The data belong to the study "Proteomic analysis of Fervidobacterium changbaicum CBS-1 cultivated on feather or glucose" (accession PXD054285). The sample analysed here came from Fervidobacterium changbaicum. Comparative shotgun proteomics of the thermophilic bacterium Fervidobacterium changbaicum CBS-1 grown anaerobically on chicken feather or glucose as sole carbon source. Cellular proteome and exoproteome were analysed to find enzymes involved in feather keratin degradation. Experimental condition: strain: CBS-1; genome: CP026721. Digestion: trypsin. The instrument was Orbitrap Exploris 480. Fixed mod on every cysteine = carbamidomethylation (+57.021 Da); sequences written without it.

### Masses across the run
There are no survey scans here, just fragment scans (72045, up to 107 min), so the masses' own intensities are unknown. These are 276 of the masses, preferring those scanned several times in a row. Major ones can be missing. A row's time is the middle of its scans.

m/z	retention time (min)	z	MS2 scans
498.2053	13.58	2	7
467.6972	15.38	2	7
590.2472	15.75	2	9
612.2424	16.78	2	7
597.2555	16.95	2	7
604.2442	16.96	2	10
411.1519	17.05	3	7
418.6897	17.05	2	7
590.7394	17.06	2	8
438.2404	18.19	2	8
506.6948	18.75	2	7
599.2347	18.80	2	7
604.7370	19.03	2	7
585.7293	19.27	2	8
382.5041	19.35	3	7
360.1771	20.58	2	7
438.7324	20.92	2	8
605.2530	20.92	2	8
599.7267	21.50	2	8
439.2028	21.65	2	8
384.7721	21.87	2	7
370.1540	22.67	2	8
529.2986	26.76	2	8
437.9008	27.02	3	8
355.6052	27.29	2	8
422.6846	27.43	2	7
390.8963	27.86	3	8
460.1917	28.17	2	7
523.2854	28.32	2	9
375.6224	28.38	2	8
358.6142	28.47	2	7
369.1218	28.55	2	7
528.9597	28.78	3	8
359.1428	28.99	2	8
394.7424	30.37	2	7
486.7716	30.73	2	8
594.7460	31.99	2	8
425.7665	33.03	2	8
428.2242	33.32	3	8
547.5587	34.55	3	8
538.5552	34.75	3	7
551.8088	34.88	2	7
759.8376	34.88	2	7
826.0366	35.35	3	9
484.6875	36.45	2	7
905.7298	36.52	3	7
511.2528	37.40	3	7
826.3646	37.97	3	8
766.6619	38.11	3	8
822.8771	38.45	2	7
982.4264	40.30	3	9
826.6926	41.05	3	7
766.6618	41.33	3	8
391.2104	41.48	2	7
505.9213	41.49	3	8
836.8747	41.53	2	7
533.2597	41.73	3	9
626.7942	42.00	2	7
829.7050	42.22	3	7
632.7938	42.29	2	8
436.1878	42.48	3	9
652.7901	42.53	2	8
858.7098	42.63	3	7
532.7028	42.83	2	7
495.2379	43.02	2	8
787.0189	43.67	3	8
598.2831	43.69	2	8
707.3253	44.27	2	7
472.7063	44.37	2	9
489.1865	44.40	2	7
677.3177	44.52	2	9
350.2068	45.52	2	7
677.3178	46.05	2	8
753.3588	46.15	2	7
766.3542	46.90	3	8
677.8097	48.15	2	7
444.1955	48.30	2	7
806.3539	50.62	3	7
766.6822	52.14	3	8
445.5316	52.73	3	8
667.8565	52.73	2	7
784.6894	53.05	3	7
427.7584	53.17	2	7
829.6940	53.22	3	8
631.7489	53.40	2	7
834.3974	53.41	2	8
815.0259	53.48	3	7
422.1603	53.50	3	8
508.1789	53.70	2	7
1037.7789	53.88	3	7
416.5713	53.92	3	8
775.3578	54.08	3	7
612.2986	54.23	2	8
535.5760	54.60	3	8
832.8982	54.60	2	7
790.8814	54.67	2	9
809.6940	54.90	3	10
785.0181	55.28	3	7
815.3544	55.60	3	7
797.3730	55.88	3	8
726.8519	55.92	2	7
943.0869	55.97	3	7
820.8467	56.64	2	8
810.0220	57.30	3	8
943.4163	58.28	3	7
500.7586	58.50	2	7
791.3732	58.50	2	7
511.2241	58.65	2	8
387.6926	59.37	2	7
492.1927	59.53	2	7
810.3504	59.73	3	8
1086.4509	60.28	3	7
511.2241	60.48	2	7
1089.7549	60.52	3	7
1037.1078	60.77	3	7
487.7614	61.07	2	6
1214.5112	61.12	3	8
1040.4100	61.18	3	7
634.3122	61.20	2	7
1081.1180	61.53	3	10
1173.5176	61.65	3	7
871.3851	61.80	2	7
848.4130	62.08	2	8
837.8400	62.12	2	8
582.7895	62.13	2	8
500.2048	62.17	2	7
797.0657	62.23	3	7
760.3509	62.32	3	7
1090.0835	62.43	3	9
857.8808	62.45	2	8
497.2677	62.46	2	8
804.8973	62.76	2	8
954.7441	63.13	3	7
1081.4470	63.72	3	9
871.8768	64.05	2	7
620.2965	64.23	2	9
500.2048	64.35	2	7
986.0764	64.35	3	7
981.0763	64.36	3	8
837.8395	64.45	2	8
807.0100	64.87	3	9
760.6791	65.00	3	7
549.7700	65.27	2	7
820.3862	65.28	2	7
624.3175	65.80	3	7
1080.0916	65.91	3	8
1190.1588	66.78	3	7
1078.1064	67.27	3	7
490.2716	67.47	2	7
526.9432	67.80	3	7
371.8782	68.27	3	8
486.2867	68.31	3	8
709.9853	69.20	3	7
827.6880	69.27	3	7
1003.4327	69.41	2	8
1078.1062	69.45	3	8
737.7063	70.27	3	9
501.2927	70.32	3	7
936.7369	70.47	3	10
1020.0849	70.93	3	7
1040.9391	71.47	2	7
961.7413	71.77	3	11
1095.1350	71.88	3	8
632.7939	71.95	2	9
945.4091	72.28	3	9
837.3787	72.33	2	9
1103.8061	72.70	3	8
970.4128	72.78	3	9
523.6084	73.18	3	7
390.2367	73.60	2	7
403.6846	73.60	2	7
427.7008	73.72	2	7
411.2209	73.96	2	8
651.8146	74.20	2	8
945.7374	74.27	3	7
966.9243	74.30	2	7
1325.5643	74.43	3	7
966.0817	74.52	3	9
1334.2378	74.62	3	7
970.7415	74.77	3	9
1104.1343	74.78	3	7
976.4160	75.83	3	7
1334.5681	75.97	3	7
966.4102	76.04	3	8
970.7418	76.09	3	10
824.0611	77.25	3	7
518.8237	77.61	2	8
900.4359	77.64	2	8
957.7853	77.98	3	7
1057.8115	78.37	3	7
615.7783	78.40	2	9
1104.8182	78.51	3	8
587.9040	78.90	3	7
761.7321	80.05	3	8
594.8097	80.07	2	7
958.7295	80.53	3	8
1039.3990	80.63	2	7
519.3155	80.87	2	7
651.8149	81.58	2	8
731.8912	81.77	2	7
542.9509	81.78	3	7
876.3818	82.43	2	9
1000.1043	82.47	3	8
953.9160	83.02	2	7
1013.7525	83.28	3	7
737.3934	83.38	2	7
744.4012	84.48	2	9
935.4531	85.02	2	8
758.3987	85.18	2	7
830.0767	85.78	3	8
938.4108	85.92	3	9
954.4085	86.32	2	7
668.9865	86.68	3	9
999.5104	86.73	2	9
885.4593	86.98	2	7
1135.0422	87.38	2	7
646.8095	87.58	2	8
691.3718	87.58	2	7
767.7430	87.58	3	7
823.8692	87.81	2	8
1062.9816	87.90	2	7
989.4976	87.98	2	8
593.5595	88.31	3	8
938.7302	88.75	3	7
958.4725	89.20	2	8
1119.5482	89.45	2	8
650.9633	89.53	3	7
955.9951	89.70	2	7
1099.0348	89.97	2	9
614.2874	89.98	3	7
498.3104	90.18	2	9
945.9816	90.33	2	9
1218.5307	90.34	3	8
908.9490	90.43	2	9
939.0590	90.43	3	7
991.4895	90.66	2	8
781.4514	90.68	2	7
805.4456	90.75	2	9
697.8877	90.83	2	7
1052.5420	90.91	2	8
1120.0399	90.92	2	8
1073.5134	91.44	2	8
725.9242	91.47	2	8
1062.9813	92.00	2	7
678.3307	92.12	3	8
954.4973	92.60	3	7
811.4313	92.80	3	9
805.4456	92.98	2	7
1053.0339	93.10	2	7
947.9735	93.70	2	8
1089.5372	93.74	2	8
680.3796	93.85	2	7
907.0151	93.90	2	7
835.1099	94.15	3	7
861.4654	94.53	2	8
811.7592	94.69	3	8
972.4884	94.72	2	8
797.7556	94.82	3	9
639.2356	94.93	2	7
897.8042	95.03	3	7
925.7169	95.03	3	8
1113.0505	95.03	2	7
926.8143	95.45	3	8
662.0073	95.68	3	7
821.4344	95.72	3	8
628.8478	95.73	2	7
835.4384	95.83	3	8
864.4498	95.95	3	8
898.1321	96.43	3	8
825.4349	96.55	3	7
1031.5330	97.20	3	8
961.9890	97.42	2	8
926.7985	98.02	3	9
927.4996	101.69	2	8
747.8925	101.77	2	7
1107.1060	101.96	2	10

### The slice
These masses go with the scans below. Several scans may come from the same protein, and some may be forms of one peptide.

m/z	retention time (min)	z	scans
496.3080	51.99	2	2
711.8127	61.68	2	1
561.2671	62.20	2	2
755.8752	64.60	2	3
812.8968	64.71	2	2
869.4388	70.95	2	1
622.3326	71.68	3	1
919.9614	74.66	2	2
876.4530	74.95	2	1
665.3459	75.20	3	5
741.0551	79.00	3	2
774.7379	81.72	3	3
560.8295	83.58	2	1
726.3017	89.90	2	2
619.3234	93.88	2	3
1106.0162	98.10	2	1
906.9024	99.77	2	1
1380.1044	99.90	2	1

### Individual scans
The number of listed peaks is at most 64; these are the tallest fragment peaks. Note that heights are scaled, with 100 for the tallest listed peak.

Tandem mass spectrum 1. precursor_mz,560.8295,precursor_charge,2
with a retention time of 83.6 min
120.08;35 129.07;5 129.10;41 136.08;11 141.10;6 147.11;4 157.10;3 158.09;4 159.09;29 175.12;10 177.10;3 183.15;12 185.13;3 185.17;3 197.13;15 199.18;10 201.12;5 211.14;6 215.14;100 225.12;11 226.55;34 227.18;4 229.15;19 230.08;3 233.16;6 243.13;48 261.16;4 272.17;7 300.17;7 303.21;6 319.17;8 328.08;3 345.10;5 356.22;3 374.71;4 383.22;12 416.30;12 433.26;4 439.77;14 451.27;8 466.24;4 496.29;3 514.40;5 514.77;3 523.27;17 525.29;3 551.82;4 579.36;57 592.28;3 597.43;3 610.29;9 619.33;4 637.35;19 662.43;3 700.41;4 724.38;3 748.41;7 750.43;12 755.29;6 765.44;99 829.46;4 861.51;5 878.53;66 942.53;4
Hits:
  EIIWYLRK (low)
  EIIWYIRK (low)
Protein: Peptide ABC transporter substrate-binding protein (CBS1_06675, A0ABX5QSF3)
Ion assignments for the first candidate:
ion	m/z
a2	215.14
y5	765.44
y6	878.53
y4	579.36
b2	243.13
y1-H2O	129.10
Imm-W	159.09
y6++	439.77
y3	416.30
y5++	383.22
Imm-Y	136.08
b2-H2O	225.12
II-CO internal	199.18
IW internal	300.17
IW-CO internal	272.17
y5-NH3	748.41
y2	303.21
YLR internal	433.26
y1	147.11
y5-NH3++	374.71
II internal	227.18
WYLR internal	619.33
parent-H2O++	551.82
b3	356.22

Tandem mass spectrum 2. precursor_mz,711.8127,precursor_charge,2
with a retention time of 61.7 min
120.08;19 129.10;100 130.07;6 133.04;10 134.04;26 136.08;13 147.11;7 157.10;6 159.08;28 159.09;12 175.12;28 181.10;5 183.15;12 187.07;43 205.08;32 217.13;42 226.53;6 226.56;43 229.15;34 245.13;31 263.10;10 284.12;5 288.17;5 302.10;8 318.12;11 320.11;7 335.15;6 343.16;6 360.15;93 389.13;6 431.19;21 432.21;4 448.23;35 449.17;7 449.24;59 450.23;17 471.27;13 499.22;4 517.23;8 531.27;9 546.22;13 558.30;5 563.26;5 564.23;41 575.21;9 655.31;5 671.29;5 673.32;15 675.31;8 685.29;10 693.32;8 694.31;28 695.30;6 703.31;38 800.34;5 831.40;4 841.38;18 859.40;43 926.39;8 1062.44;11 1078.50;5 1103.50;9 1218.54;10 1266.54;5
Hits:
  GVKWSDGEPFDAD (very high)
Protein: Peptide ABC transporter substrate-binding protein (CBS1_06675, A0ABX5QSF3)
Ion assignments:
ion	m/z
a2	129.10
PFD internal	360.15
b8	859.40
y2-H2O	187.07
PF-CO internal	217.13
y5	564.23
parent-NH3++	703.31
y2	205.08
PF internal	245.13
y1	134.04
GEPF internal	431.19
Imm-F	120.08
b8-H2O	841.38
b6	673.32
b4	471.27
y5-H2O	546.22
Imm-W	159.09
FD internal	263.10
b11	1218.54
b10	1103.50
y3-H2O	302.10
y3	320.11
y4-H2O	449.17
SDGE internal	389.13
b2	157.10
b6-H2O	655.31
b5	558.30
GEP internal	284.12
y11	1266.54
a8	831.40

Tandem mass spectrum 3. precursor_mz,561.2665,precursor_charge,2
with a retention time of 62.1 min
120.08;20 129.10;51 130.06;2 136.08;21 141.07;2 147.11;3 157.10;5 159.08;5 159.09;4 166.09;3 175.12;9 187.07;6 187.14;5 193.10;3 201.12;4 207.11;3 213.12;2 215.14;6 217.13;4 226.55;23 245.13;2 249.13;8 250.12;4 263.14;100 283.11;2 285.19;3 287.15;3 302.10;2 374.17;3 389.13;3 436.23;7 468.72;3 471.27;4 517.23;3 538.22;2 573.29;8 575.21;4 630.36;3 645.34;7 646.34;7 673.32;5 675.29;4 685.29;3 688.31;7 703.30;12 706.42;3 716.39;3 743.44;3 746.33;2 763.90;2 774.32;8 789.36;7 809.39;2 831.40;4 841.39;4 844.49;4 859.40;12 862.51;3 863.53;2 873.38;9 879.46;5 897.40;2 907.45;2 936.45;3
Against scan 2, the neutral mass is about 301.09 Da lighter. Shared peaks include scan 2's b2, b4, b6 and b8. Moved by the same mass: that scan's y5 to 263.14 (y2 here).
Hits:
  GVKWSDGEPF (very high)
Protein: Peptide ABC transporter substrate-binding protein (CBS1_06675, A0ABX5QSF3)
Ion assignments:
ion	m/z
y2	263.14
a2	129.10
Imm-F	120.08
b8	859.40
GE internal	187.07
b2	157.10
GE-CO internal	159.08
b6	673.32
b4	471.27
Imm-W	159.09
b8-H2O	841.39
a8	831.40
y1	166.09
y3-H2O	374.17
b3	285.19
DGE internal	302.10

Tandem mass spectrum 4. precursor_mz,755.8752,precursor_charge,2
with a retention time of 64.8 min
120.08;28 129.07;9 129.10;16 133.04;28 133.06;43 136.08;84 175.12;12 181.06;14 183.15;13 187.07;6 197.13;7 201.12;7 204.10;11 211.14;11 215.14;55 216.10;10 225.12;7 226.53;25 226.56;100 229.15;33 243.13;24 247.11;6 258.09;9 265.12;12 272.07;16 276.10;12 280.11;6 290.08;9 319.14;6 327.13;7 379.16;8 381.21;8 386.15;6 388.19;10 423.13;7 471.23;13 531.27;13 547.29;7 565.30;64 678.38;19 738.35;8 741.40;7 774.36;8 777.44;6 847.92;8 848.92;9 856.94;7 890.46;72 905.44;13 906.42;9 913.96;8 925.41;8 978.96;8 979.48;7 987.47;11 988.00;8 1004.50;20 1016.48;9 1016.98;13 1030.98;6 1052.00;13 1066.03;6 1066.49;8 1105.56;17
Hits:
  EIYTNPDIPSSFK (very high)
Protein: Peptide ABC transporter substrate-binding protein (CBS1_06675, A0ABX5QSF3)
Ion assignments:
ion	m/z
Imm-Y	136.08
y8	890.46
y5	565.30
a2	215.14
Imm-F	120.08
b2	243.13
y9	1004.50
y6	678.38
y10	1105.56
y1-H2O	129.10
y9-NH3	987.47
b3-H2O	388.19
y3	381.21
b2-H2O	225.12
NPD internal	327.13
y5-H2O	547.29

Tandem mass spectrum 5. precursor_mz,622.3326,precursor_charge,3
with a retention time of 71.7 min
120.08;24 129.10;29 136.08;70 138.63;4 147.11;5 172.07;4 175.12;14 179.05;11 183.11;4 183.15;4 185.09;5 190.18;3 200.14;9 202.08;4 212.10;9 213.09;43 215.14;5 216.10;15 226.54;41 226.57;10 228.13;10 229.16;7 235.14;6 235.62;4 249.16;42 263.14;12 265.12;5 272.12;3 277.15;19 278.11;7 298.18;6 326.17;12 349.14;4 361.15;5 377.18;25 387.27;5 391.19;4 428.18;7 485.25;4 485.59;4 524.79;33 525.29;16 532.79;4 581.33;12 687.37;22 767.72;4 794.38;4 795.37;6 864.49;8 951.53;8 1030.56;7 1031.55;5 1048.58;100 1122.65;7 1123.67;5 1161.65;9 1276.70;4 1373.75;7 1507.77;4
Hits:
  IYTNPDIPSSFKDVIR (very high)
Protein: Peptide ABC transporter substrate-binding protein (CBS1_06675, A0ABX5QSF3)
Ion assignments:
ion	m/z
y9	1048.58
Imm-Y	136.08
PD internal	213.09
a2	249.16
y9++	524.79
Imm-F	120.08
y12++	687.37
b2	277.15
TN internal	216.10
y1	175.12
y10++	581.33
PDI internal	326.17
NP internal	212.10
y10	1161.65
y7	864.49
y8	951.53
y9-H2O	1030.56
y12	1373.75
TNPD internal	428.18
IPS internal	298.18
PS internal	185.09
y3	387.27
YT internal	265.12
y9-NH3	1031.55
y11	1276.70
PSS internal	272.12

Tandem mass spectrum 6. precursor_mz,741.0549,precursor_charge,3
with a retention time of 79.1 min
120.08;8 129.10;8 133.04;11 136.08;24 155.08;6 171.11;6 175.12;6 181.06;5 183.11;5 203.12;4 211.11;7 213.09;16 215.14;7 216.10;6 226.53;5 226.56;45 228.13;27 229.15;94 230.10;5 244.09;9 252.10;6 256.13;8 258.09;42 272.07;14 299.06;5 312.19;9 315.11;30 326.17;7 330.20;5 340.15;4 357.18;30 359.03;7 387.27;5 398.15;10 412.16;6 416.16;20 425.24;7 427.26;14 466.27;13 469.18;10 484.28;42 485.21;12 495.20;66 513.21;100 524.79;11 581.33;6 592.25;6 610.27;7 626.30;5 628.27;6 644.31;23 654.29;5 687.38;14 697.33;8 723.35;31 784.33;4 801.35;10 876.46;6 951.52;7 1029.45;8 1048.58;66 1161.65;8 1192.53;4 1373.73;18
Relative to scan 5, the neutral mass is about 356.17 Da heavier. The peaks in common include that scan's y3, y8, y9, y9++, y10, y10++, y12 and y12++.
Hits:
  LNEIYTNPDIPSSFKDVIR (very high)
Protein: Peptide ABC transporter substrate-binding protein (CBS1_06675, A0ABX5QSF3)
Ion assignments:
ion	m/z
y9	1048.58
b3	357.18
b2	228.13
Imm-Y	136.08
y12	1373.73
y12++	687.38
y9++	524.79
Imm-F	120.08
y10	1161.65
y8	951.52
PDI internal	326.17
b2-NH3	211.11
y15++	876.46
y1	175.12
y10++	581.33
y3	387.27
b3-NH3	340.15

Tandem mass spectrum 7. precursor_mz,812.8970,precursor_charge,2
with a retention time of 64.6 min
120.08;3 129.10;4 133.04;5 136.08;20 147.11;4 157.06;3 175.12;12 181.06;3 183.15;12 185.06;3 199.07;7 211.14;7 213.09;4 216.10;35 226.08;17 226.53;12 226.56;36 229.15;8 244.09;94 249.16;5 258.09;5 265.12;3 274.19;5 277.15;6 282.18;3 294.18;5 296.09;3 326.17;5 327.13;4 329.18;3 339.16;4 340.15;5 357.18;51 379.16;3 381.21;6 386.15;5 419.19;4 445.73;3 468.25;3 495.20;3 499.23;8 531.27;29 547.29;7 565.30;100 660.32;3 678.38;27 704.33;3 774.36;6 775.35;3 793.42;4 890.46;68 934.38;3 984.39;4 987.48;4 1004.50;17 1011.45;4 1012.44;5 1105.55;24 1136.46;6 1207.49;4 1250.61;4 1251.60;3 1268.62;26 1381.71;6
Relative to scan 4, the neutral mass is about 114.04 Da heavier. Recurring here: that scan's y3, y5, y6, y8, y9 and y10. Shifted by that mass: scan 4's b2 to 357.18 (b3 here).
Hits:
  NEIYTNPDIPSSFK (very high)
Protein: Peptide ABC transporter substrate-binding protein (CBS1_06675, A0ABX5QSF3)
Ion assignments:
ion	m/z
y5	565.30
b2	244.09
y8	890.46
b3	357.18
a2	216.10
y6	678.38
y11	1268.62
y10	1105.55
Imm-Y	136.08
y9	1004.50
b2-H2O	226.08
IP-CO internal	183.15
y5-H2O	547.29
IP internal	211.14
y3	381.21
y12	1381.71
y2-NH3	277.15
y2	294.18
b3-NH3	340.15
PDI internal	326.17
y7	793.42
y9-NH3	987.48
b3-H2O	339.16
y11-H2O	1250.61
y1	147.11
PD internal	213.09
NPD internal	327.13
y1-H2O	129.10
a3	329.18
y8++	445.73
YT internal	265.12
y11-NH3	1251.60
y4	468.25
YTN internal	379.16
Imm-F	120.08

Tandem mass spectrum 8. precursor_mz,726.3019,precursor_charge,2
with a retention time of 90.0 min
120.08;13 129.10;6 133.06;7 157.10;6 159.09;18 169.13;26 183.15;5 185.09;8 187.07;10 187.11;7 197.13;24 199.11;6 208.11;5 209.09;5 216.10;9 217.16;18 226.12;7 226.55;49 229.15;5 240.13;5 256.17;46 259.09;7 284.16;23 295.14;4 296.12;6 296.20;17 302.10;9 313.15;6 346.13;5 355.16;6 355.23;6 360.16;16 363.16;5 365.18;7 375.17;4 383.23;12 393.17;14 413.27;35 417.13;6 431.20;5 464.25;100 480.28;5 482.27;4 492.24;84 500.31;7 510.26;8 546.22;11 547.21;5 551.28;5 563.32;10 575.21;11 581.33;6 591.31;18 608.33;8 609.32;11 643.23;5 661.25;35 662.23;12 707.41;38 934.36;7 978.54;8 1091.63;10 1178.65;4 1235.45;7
Hits:
  WSDGEPFDADDVV (low)
Protein: Peptide ABC transporter substrate-binding protein (CBS1_06675, A0ABX5QSF3), if the peptide is right
Ion assignments:
ion	m/z
Imm-W	159.09
y2	217.16
Imm-F	120.08
b5	575.21
b8	934.36
b11	1235.45
a5	547.21

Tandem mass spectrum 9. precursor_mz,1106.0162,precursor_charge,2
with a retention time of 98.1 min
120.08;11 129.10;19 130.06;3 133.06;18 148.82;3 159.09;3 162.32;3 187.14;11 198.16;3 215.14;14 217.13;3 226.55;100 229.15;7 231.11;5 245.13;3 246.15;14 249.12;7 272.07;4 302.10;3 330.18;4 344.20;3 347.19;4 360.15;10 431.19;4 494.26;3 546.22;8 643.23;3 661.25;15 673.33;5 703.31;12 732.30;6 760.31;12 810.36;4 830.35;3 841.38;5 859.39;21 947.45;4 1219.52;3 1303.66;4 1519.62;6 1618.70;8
Hits:
  GVKWSDGEPFDADDVVFTLN (high)
Protein: Peptide ABC transporter substrate-binding protein (CBS1_06675, A0ABX5QSF3)
Ion assignments:
ion	m/z
b8	859.39
a2	129.10
y1	133.06
PFDADD internal	661.25
y2	246.15
b14++	760.31
Imm-F	120.08
PFD internal	360.15
PFDAD internal	546.22
b15	1618.70
b14	1519.62
b8-H2O	841.38
b6	673.33
y3	347.19
GEPF internal	431.19
y4	494.26
Imm-W	159.09
DGE internal	302.10

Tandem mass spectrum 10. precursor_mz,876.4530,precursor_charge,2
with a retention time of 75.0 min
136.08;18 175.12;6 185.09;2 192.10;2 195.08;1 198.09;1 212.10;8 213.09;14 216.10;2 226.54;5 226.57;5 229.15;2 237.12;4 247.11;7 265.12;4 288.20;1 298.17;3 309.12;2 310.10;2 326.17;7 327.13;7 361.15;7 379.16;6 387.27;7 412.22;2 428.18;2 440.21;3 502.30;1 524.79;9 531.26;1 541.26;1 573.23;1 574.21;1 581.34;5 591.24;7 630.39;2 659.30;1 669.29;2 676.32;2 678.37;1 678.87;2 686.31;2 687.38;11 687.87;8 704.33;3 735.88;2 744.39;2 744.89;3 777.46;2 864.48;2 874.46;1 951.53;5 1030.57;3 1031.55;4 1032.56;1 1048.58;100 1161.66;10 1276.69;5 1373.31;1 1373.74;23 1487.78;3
Against scan 5, the neutral mass is about 113.08 Da lighter. Recurring here: that scan's y7, y8, y9, y9++, y10, y10++, y11 and y12.
Hits:
  YTNPDIPSSFKDVIR (very high)
Protein: Peptide ABC transporter substrate-binding protein (CBS1_06675, A0ABX5QSF3)
Ion assignments:
ion	m/z
y9	1048.58
y12	1373.74
Imm-Y	136.08
PD internal	213.09
y10	1161.66
y9++	524.79
NP internal	212.10
NPD internal	327.13
PDI internal	326.17
b2-H2O	247.11
y3	387.27
b3-H2O	361.15
b5	591.24
b3	379.16
y1	175.12
y10++	581.34
y8	951.53
y11	1276.69
a2	237.12
b2	265.12
y9-NH3	1031.55
IPS internal	298.17
y9-H2O	1030.57
y13	1487.78
NPDI internal	440.21
y13++ 13C	744.89
b6	704.33
TN internal	216.10
y7	864.48
b6-H2O	686.31
y6	777.46
y13++	744.39
TNPD internal	428.18
y5	630.39
y13-NH3++	735.88
y12-NH3++	678.87
PS internal	185.09
y4	502.30
y2	288.20
b5-NH3	574.21
b5-H2O	573.23
y12-H2O++	678.37
TN-H2O internal	198.09

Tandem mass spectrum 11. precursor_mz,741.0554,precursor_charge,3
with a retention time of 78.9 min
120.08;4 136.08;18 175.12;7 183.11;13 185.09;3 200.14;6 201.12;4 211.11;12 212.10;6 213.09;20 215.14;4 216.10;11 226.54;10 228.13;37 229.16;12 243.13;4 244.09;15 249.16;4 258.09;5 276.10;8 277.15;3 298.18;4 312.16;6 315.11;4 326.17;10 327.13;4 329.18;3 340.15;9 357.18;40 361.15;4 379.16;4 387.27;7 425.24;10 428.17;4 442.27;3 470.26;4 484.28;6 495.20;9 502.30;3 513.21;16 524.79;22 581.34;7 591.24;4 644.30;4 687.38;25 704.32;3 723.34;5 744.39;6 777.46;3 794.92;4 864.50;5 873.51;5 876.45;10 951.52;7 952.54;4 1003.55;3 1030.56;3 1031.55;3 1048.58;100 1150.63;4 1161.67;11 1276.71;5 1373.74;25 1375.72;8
Same precursor as scan 6 and at about the same time. Shared peaks include that scan's y8, y9, y9++, y10, y10++, y12, y12++ and y15++.
Hits:
  LNEIYTNPDIPSSFKDVIR (very high)
Protein: Peptide ABC transporter substrate-binding protein (CBS1_06675, A0ABX5QSF3)
Ion assignments:
ion	m/z
y9	1048.58
b3	357.18
b2	228.13
y12	1373.74
y12++	687.38
y9++	524.79
PD internal	213.09
Imm-Y	136.08
NE internal	244.09
b2-NH3	211.11
y10	1161.67
TN internal	216.10
y15++	876.45
PDI internal	326.17
b3-NH3	340.15
y3	387.27
y8	951.52
y1	175.12
y10++	581.34
NP internal	212.10
y13++	744.39
a2	200.14
y7	864.50
y11	1276.71
YTN-H2O internal	361.15
NPD internal	327.13
TNPD internal	428.17
IPS internal	298.18
YTN internal	379.16
y4-NH3++	243.13
b4	470.26
Imm-F	120.08
y14++	794.92
IY-CO internal	249.16
a4	442.27
y4	502.30
y9-NH3	1031.55
a3	329.18
y9-H2O	1030.56
IY internal	277.15
y6	777.46
PS internal	185.09

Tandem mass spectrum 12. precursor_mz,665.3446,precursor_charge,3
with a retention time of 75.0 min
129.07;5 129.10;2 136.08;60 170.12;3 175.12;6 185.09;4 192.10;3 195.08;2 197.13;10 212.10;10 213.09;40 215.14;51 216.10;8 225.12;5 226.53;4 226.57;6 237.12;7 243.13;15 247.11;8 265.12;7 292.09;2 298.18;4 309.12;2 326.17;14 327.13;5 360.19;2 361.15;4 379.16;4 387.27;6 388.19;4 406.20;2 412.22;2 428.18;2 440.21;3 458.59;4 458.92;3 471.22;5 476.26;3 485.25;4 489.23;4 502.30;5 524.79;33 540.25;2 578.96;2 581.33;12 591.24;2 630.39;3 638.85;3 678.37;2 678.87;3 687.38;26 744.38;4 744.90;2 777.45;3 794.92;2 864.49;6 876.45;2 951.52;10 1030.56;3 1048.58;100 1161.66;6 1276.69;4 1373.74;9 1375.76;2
Relative to scan 5, the neutral mass is about 129.04 Da heavier. Shared peaks include scan 5's y8, y9, y9++, y10, y10++, y11, y12 and y12++. Shifted by that mass: scan 5's b2 to 406.20 (b3 here).
Hits:
  EIYTNPDIPSSFKDVIR (very high)
Protein: Peptide ABC transporter substrate-binding protein (CBS1_06675, A0ABX5QSF3)
Ion assignments:
ion	m/z
y9	1048.58
Imm-Y	136.08
a2	215.14
PD internal	213.09
y9++	524.79
y12++	687.38
b2	243.13
PDI internal	326.17
y10++	581.33
NP internal	212.10
y8	951.52
y12	1373.74
TN internal	216.10
YT-H2O internal	247.11
YT-CO internal	237.12
YT internal	265.12
y7	864.49
y1	175.12
y3	387.27
y10	1161.66
y4	502.30
NPD internal	327.13
b2-H2O	225.12
b4-H2O	489.23
b3-H2O	388.19
PS internal	185.09
YTN-H2O internal	361.15
IPS internal	298.18
YTN internal	379.16
y11	1276.69
y9-H2O	1030.56
y6	777.45
y5	630.39
y11++	638.85
NPDI internal	440.21
y8++	476.26
y12-NH3++	678.87
y15++	876.45
TNPD internal	428.18
y12-H2O++	678.37
y14++	794.92
b3	406.20

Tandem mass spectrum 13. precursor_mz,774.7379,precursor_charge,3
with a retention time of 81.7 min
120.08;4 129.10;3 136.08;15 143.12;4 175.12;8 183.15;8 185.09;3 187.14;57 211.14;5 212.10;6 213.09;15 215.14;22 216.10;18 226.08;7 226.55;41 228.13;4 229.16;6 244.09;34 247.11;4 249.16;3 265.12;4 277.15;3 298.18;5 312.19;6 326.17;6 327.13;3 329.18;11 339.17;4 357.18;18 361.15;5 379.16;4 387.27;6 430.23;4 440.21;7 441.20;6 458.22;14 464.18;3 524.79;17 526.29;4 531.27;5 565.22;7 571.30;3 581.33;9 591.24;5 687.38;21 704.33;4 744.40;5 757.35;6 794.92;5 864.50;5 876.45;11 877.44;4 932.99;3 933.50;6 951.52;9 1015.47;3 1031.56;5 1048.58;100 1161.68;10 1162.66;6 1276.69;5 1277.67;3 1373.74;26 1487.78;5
Relative to scan 11, this peptide measures about 101.05 Da heavier. The peaks in common include that scan's y10, y10++, y11, y12, y12++, y13++, y14++ and y15++. Shifted by that mass: that scan's b2 to 329.18 (b3 here), b3 to 458.22 (b4 here), b4 to 571.30 (b5 here).
Hits:
  TLNEIYTNPDIPSSFKDVIR (very high)
Protein: Peptide ABC transporter substrate-binding protein (CBS1_06675, A0ABX5QSF3)
Ion assignments:
ion	m/z
y9	1048.58
a2	187.14
NE internal	244.09
y12	1373.74
b2	215.14
y12++	687.38
TN internal	216.10
LNE internal	357.18
y9++	524.79
PD internal	213.09
Imm-Y	136.08
b4	458.22
b3	329.18
y15++	876.45
y10	1161.68
y10++	581.33
y8	951.52
IP-CO internal	183.15
y1	175.12
b4-H2O	440.21
NE-H2O internal	226.08
b4-NH3	441.20
PDI internal	326.17
NP internal	212.10
y8-H2O	933.50
y3	387.27
y13	1487.78
y13++	744.40
y14++	794.92
IP internal	211.14
YTN-H2O internal	361.15
IPS internal	298.18
y11	1276.69
y9-NH3	1031.56
y7	864.50
LN internal	228.13
Imm-F	120.08
YT-H2O internal	247.11
YTN internal	379.16
a4	430.23
YT internal	265.12
LNE-H2O internal	339.17
NPD internal	327.13
PS internal	185.09
IY internal	277.15
IY-CO internal	249.16
b5	571.30
y16++	932.99

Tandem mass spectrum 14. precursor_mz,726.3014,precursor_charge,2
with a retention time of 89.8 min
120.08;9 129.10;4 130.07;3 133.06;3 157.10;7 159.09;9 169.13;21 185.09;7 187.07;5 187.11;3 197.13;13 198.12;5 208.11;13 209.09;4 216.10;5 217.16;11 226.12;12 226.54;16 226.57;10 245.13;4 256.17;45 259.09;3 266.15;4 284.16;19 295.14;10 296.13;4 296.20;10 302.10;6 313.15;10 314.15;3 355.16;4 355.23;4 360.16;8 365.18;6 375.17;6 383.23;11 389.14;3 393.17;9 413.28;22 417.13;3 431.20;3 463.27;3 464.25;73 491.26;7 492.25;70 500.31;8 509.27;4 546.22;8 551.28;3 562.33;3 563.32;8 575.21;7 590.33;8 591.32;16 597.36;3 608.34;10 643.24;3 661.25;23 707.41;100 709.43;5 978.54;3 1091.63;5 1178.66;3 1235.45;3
Hits:
  WSDGEPFDADDVV (low)
Protein: Peptide ABC transporter substrate-binding protein (CBS1_06675, A0ABX5QSF3), if the peptide is right
Ion assignments:
ion	m/z
y2	217.16
Imm-W	159.09
Imm-F	120.08
b5	575.21
b11	1235.45

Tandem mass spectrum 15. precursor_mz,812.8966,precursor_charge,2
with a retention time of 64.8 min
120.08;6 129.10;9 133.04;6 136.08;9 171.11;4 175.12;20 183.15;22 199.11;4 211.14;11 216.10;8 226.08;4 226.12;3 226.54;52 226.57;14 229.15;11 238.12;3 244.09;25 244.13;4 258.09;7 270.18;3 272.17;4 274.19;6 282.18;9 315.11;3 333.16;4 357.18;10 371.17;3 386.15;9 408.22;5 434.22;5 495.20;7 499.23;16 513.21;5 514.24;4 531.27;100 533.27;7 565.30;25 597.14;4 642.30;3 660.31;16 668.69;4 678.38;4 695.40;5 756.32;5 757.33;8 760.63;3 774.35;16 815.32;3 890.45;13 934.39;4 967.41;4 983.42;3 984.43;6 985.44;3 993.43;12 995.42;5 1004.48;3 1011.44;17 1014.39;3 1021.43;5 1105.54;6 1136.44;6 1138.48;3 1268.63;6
Same precursor as scan 7 and at about the same time. Recurring here: that scan's b2, b3, y5, y6, y8, y10 and y11.
Hits:
  NEIYTNPDIPSSFK (high)
Protein: Peptide ABC transporter substrate-binding protein (CBS1_06675, A0ABX5QSF3)
Ion assignments:
ion	m/z
b2	244.09
y5	565.30
y8	890.45
b3	357.18
y1-H2O	129.10
Imm-Y	136.08
a2	216.10
Imm-F	120.08
y10	1105.54
y11	1268.63
b2-H2O	226.08
y6	678.38

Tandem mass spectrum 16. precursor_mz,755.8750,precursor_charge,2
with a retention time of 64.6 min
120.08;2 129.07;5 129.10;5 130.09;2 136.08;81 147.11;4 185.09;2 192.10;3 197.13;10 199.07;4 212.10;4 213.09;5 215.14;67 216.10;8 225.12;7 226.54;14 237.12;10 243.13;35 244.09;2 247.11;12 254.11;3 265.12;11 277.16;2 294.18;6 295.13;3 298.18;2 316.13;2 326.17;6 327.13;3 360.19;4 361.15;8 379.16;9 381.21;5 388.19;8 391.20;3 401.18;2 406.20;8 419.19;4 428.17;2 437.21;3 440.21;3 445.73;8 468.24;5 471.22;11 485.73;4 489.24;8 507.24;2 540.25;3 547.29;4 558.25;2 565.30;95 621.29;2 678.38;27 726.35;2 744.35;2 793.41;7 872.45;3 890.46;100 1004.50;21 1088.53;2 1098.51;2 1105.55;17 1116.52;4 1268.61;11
Same precursor as scan 4 and at about the same time. Recurring here: scan 4's b2, y3, y5, y6, y8, y9 and y10.
Hits:
  EIYTNPDIPSSFK (very high)
Protein: Peptide ABC transporter substrate-binding protein (CBS1_06675, A0ABX5QSF3)
Ion assignments:
ion	m/z
y8	890.46
y5	565.30
Imm-Y	136.08
a2	215.14
b2	243.13
y6	678.38
y9	1004.50
y10	1105.55
YT-H2O internal	247.11
YT internal	265.12
y11	1268.61
YT-CO internal	237.12
YTN internal	379.16
y8++	445.73
b3-H2O	388.19
YTN-H2O internal	361.15
b4-H2O	489.24
b3	406.20
TN internal	216.10
y7	793.41
b2-H2O	225.12
PDI internal	326.17
y2	294.18
PD internal	213.09
y1-H2O	129.10
y3	381.21
y4	468.24
y5-H2O	547.29
y1	147.11
NP internal	212.10
PSSF internal	419.19
y8-H2O	872.45
NPD internal	327.13
NPDI internal	440.21
y1-NH3	130.09
IPS internal	298.18
b4	507.24
y10-NH3	1088.53
y2-NH3	277.16
Imm-F	120.08
b5	621.29
TNPD internal	428.17
PS internal	185.09

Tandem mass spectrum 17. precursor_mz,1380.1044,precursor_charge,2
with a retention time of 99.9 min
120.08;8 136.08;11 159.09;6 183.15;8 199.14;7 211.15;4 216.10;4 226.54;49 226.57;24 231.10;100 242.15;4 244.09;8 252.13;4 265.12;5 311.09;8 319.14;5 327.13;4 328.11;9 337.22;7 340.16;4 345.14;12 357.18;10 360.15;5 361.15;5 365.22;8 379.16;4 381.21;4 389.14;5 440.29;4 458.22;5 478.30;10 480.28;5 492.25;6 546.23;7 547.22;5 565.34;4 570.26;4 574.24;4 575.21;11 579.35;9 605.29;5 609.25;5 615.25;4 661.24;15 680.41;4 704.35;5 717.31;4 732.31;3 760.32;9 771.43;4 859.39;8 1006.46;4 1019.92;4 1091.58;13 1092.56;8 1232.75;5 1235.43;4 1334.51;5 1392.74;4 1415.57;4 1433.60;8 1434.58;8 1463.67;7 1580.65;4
Hits:
  WSDGEPFDADDVVFTLNEIYTNPD (high)
Protein: Peptide ABC transporter substrate-binding protein (CBS1_06675, A0ABX5QSF3)
Ion assignments:
ion	m/z
y2	231.10
y3	345.14
b5	575.21
Imm-Y	136.08
LNE internal	357.18
y3-NH3	328.11
Imm-F	120.08
Imm-W	159.09
PFD internal	360.15
b12	1334.51
a5	547.22
TLNE internal	458.22
y5	609.25
a3	361.15
YTN internal	379.16
b13-H2O	1415.57
y3-H2O	327.13
b14	1580.65

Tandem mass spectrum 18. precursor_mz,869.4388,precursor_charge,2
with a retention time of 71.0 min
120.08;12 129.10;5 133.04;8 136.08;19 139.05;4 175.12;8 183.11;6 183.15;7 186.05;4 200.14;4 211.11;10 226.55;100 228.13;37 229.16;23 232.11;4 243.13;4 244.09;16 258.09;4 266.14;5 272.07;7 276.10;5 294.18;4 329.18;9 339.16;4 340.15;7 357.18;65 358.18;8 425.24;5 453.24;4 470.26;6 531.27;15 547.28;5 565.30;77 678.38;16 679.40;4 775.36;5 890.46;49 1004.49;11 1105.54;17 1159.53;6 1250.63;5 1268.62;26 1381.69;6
Against scan 7, the neutral mass is about 113.08 Da heavier. Shared peaks include scan 7's y2, y5, y6, y8, y9, y10, y11 and y12. Shifted by that mass: that scan's b2 to 357.18 (b3 here), b3 to 470.26 (b4 here).
Hits:
  LNEIYTNPDIPSSFK (very high)
Protein: Peptide ABC transporter substrate-binding protein (CBS1_06675, A0ABX5QSF3)
Ion assignments:
ion	m/z
y5	565.30
b3	357.18
y8	890.46
b2	228.13
y11	1268.62
Imm-Y	136.08
y10	1105.54
NE internal	244.09
y6	678.38
Imm-F	120.08
y9	1004.49
b2-NH3	211.11
a3	329.18
b3-NH3	340.15
y12	1381.69
b4	470.26
y5-H2O	547.28
y1-H2O	129.10
y11-H2O	1250.63
a2	200.14
b4-NH3	453.24
b3-H2O	339.16
y2	294.18
EI internal	243.13

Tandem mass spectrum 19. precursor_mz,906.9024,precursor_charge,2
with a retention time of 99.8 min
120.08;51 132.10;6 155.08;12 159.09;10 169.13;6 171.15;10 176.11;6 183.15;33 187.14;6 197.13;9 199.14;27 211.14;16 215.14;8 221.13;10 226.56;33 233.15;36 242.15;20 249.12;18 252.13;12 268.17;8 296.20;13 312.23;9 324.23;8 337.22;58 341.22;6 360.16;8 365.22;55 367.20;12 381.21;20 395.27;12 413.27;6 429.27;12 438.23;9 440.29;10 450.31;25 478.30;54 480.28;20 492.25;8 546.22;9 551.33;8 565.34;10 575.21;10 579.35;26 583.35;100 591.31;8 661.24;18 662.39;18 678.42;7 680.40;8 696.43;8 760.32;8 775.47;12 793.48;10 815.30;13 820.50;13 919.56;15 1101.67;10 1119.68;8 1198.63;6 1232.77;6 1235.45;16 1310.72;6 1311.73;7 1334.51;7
Hits:
  WSDGEPFDADDVVFTL (high)
Protein: Peptide ABC transporter substrate-binding protein (CBS1_06675, A0ABX5QSF3)
Ion assignments:
ion	m/z
Imm-F	120.08
y2	233.15
b11	1235.45
b5	575.21
Imm-W	159.09
y2-H2O	215.14
b12	1334.51
y1	132.10

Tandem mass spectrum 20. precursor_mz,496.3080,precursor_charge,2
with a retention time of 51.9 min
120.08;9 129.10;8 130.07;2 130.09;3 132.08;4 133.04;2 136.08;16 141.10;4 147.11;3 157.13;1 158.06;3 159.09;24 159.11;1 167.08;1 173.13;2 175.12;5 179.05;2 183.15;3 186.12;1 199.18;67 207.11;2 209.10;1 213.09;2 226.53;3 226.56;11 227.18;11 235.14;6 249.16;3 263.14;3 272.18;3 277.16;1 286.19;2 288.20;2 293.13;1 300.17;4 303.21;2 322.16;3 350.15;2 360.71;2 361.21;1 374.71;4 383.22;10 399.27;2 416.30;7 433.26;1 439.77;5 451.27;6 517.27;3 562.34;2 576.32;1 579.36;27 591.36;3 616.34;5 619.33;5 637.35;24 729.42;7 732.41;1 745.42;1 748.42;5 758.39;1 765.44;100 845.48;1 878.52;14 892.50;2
Hits:
  IIWYLRK (low)
  IIWYIRK (low)
Protein: Peptide ABC transporter substrate-binding protein (CBS1_06675, A0ABX5QSF3)
Ion assignments for the first candidate:
ion	m/z
y5	765.44
a2	199.18
y4	579.36
Imm-W	159.09
Imm-Y	136.08
y6	878.52
b2	227.18
y5++	383.22
y1-H2O	129.10
y3	416.30
y5-NH3	748.42
WYLR internal	619.33
y6++	439.77
IW internal	300.17
y5-NH3++	374.71
y1	147.11
y1-NH3	130.09
IW-CO internal	272.18
WY-CO internal	322.16
y2	303.21
y3-NH3	399.27
y2-NH3	286.19
WY internal	350.15
y4-NH3	562.34
YLR internal	433.26
b4	576.32

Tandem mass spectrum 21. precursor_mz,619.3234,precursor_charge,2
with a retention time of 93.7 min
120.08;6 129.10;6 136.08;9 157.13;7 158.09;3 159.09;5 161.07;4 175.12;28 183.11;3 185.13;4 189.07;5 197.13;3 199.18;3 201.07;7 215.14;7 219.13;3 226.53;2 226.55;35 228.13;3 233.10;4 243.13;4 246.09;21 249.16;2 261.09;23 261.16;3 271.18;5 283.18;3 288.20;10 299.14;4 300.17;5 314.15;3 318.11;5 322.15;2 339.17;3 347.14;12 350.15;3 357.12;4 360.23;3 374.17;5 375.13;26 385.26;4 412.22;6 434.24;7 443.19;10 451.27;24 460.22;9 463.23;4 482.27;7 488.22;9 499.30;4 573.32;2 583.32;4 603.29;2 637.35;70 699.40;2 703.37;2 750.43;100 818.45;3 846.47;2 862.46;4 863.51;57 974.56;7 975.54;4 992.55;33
Hits:
  GGMEIIWYLR (low)
  GGMEIIWYIR (low)
Protein: Peptide ABC transporter substrate-binding protein (CBS1_06675, A0ABX5QSF3)
Ion assignments for the first candidate:
ion	m/z
y5	750.43
y4	637.35
y6	863.51
y7	992.55
y1	175.12
b4	375.13
y3	451.27
ME internal	261.09
b3	246.09
a4	347.14
y2	288.20
b5	488.22
Imm-Y	136.08
a5	460.22
y3-NH3	434.24
EI-CO internal	215.14
y2-NH3	271.18
IW internal	300.17
Imm-W	159.09
GM internal	189.07
MEI internal	374.17
GME internal	318.11
ME-CO internal	233.10
EI internal	243.13
IWY internal	463.23
b4-H2O	357.12
GM-CO internal	161.07
WY internal	350.15
y1-NH3	158.09
WY-CO internal	322.15

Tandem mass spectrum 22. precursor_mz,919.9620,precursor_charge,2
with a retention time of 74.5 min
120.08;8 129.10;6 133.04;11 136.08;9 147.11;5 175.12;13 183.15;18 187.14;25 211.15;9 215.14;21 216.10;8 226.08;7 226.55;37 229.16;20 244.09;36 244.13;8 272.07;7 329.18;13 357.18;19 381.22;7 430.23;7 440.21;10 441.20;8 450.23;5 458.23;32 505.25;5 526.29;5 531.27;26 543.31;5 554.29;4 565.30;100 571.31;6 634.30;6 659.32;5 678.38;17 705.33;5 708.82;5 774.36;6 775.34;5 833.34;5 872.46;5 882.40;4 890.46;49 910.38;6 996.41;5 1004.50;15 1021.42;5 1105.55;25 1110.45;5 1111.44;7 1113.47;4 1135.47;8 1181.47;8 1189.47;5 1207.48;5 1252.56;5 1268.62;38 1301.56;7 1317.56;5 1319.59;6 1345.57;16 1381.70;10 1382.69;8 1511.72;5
Against scan 18, this peptide measures about 101.05 Da heavier. The peaks in common include scan 18's y5, y6, y8, y9, y10, y11 and y12. Shifted by that mass: scan 18's b2 to 329.18 (b3 here), b3 to 458.23 (b4 here), b4 to 571.31 (b5 here).
Hits:
  TLNEIYTNPDIPSSFK (very high)
Protein: Peptide ABC transporter substrate-binding protein (CBS1_06675, A0ABX5QSF3)
Ion assignments:
ion	m/z
y5	565.30
y8	890.46
y11	1268.62
NE internal	244.09
b4	458.23
a2	187.14
y10	1105.55
b2	215.14
LNE internal	357.18
IP-CO internal	183.15
y6	678.38
y9	1004.50
b3	329.18
y12	1381.70
b4-H2O	440.21
Imm-Y	136.08
IP internal	211.15
TN internal	216.10
b4-NH3	441.20
Imm-F	120.08
NE-H2O internal	226.08
y3	381.22
a4	430.23
y1-H2O	129.10
b5	571.31
y8-H2O	872.46
a5	543.31
y4-H2O	450.23
y1	147.11
b5-NH3	554.29

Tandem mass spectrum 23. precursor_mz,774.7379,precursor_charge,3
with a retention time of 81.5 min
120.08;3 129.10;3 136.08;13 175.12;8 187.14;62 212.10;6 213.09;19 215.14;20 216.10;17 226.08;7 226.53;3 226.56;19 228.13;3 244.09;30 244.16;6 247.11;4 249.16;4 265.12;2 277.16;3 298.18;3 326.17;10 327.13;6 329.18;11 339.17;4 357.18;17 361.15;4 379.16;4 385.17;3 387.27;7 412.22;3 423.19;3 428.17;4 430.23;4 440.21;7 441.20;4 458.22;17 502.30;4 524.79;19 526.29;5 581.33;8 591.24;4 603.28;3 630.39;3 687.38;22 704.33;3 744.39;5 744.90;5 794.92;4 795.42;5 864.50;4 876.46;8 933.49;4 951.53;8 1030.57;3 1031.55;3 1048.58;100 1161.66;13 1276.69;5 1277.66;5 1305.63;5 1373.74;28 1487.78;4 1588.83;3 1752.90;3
The same precursor as scan 13 and at about the same time. Shared peaks include scan 13's y10++, y11, y12, y12++, y13, y13++, y14++ and y15++.
Hits:
  TLNEIYTNPDIPSSFKDVIR (very high)
Protein: Peptide ABC transporter substrate-binding protein (CBS1_06675, A0ABX5QSF3)
Ion assignments:
ion	m/z
y9	1048.58
a2	187.14
NE internal	244.09
y12	1373.74
y12++	687.38
b2	215.14
y9++	524.79
PD internal	213.09
b4	458.22
TN internal	216.10
LNE internal	357.18
Imm-Y	136.08
y10	1161.66
b3	329.18
PDI internal	326.17
y15++	876.46
y10++	581.33
y1	175.12
y8	951.53
NE-H2O internal	226.08
y3	387.27
b4-H2O	440.21
NP internal	212.10
NPD internal	327.13
y13++ 13C	744.90
y14++ 13C	795.42
y11	1276.69
y13++	744.39
y7	864.50
y14++	794.92
TNPD internal	428.17
YT-H2O internal	247.11
y4	502.30
b4-NH3	441.20
YTN-H2O internal	361.15
a4	430.23
IY-CO internal	249.16
YTN internal	379.16
y13	1487.78
LNE-H2O internal	339.17
LN internal	228.13
y9-H2O	1030.57
IPS internal	298.18
y14	1588.83
y9-NH3	1031.55
IY internal	277.16
Imm-F	120.08
y5	630.39
YT internal	265.12

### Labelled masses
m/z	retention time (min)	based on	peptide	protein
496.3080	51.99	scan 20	IIWYLRK (I or L uncertain)	Peptide ABC transporter substrate-binding protein (A0ABX5QSF3)
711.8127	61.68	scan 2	GVKWSDGEPFDAD	Peptide ABC transporter substrate-binding protein (A0ABX5QSF3)
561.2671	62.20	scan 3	GVKWSDGEPF	Peptide ABC transporter substrate-binding protein (A0ABX5QSF3)
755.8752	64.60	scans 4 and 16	EIYTNPDIPSSFK	Peptide ABC transporter substrate-binding protein (A0ABX5QSF3)
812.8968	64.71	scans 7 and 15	NEIYTNPDIPSSFK	Peptide ABC transporter substrate-binding protein (A0ABX5QSF3)
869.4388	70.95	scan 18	LNEIYTNPDIPSSFK	Peptide ABC transporter substrate-binding protein (A0ABX5QSF3)
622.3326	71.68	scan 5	IYTNPDIPSSFKDVIR	Peptide ABC transporter substrate-binding protein (A0ABX5QSF3)
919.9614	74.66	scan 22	TLNEIYTNPDIPSSFK	Peptide ABC transporter substrate-binding protein (A0ABX5QSF3)
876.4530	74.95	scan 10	YTNPDIPSSFKDVIR	Peptide ABC transporter substrate-binding protein (A0ABX5QSF3)
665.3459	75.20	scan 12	EIYTNPDIPSSFKDVIR	Peptide ABC transporter substrate-binding protein (A0ABX5QSF3)
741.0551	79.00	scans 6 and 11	LNEIYTNPDIPSSFKDVIR	Peptide ABC transporter substrate-binding protein (A0ABX5QSF3)
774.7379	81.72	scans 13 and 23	TLNEIYTNPDIPSSFKDVIR	Peptide ABC transporter substrate-binding protein (A0ABX5QSF3)
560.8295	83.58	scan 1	EIIWYLRK (I or L uncertain)	Peptide ABC transporter substrate-binding protein (A0ABX5QSF3)
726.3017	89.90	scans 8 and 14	WSDGEPFDADDVV (uncertain)	Peptide ABC transporter substrate-binding protein (A0ABX5QSF3), if the peptide is right
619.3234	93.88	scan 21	GGMEIIWYLR (I or L uncertain)	Peptide ABC transporter substrate-binding protein (A0ABX5QSF3)
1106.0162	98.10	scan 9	GVKWSDGEPFDADDVVFTLN	Peptide ABC transporter substrate-binding protein (A0ABX5QSF3)
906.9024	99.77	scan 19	WSDGEPFDADDVVFTL	Peptide ABC transporter substrate-binding protein (A0ABX5QSF3)
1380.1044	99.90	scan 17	WSDGEPFDADDVVFTLNEIYTNPD	Peptide ABC transporter substrate-binding protein (A0ABX5QSF3)

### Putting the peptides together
- Scans 1, 2, 3, 4, 5, 6, 7, 9, 10, 11, 12, 13, 15, 16, 17, 18, 19, 20, 21, 22 and 23: 17 peptides of Peptide ABC transporter substrate-binding protein (CBS1_06675, A0ABX5QSF3). These scans cover residues 96-143 of its 582 residues. Scans 8 and 14 may belong here too.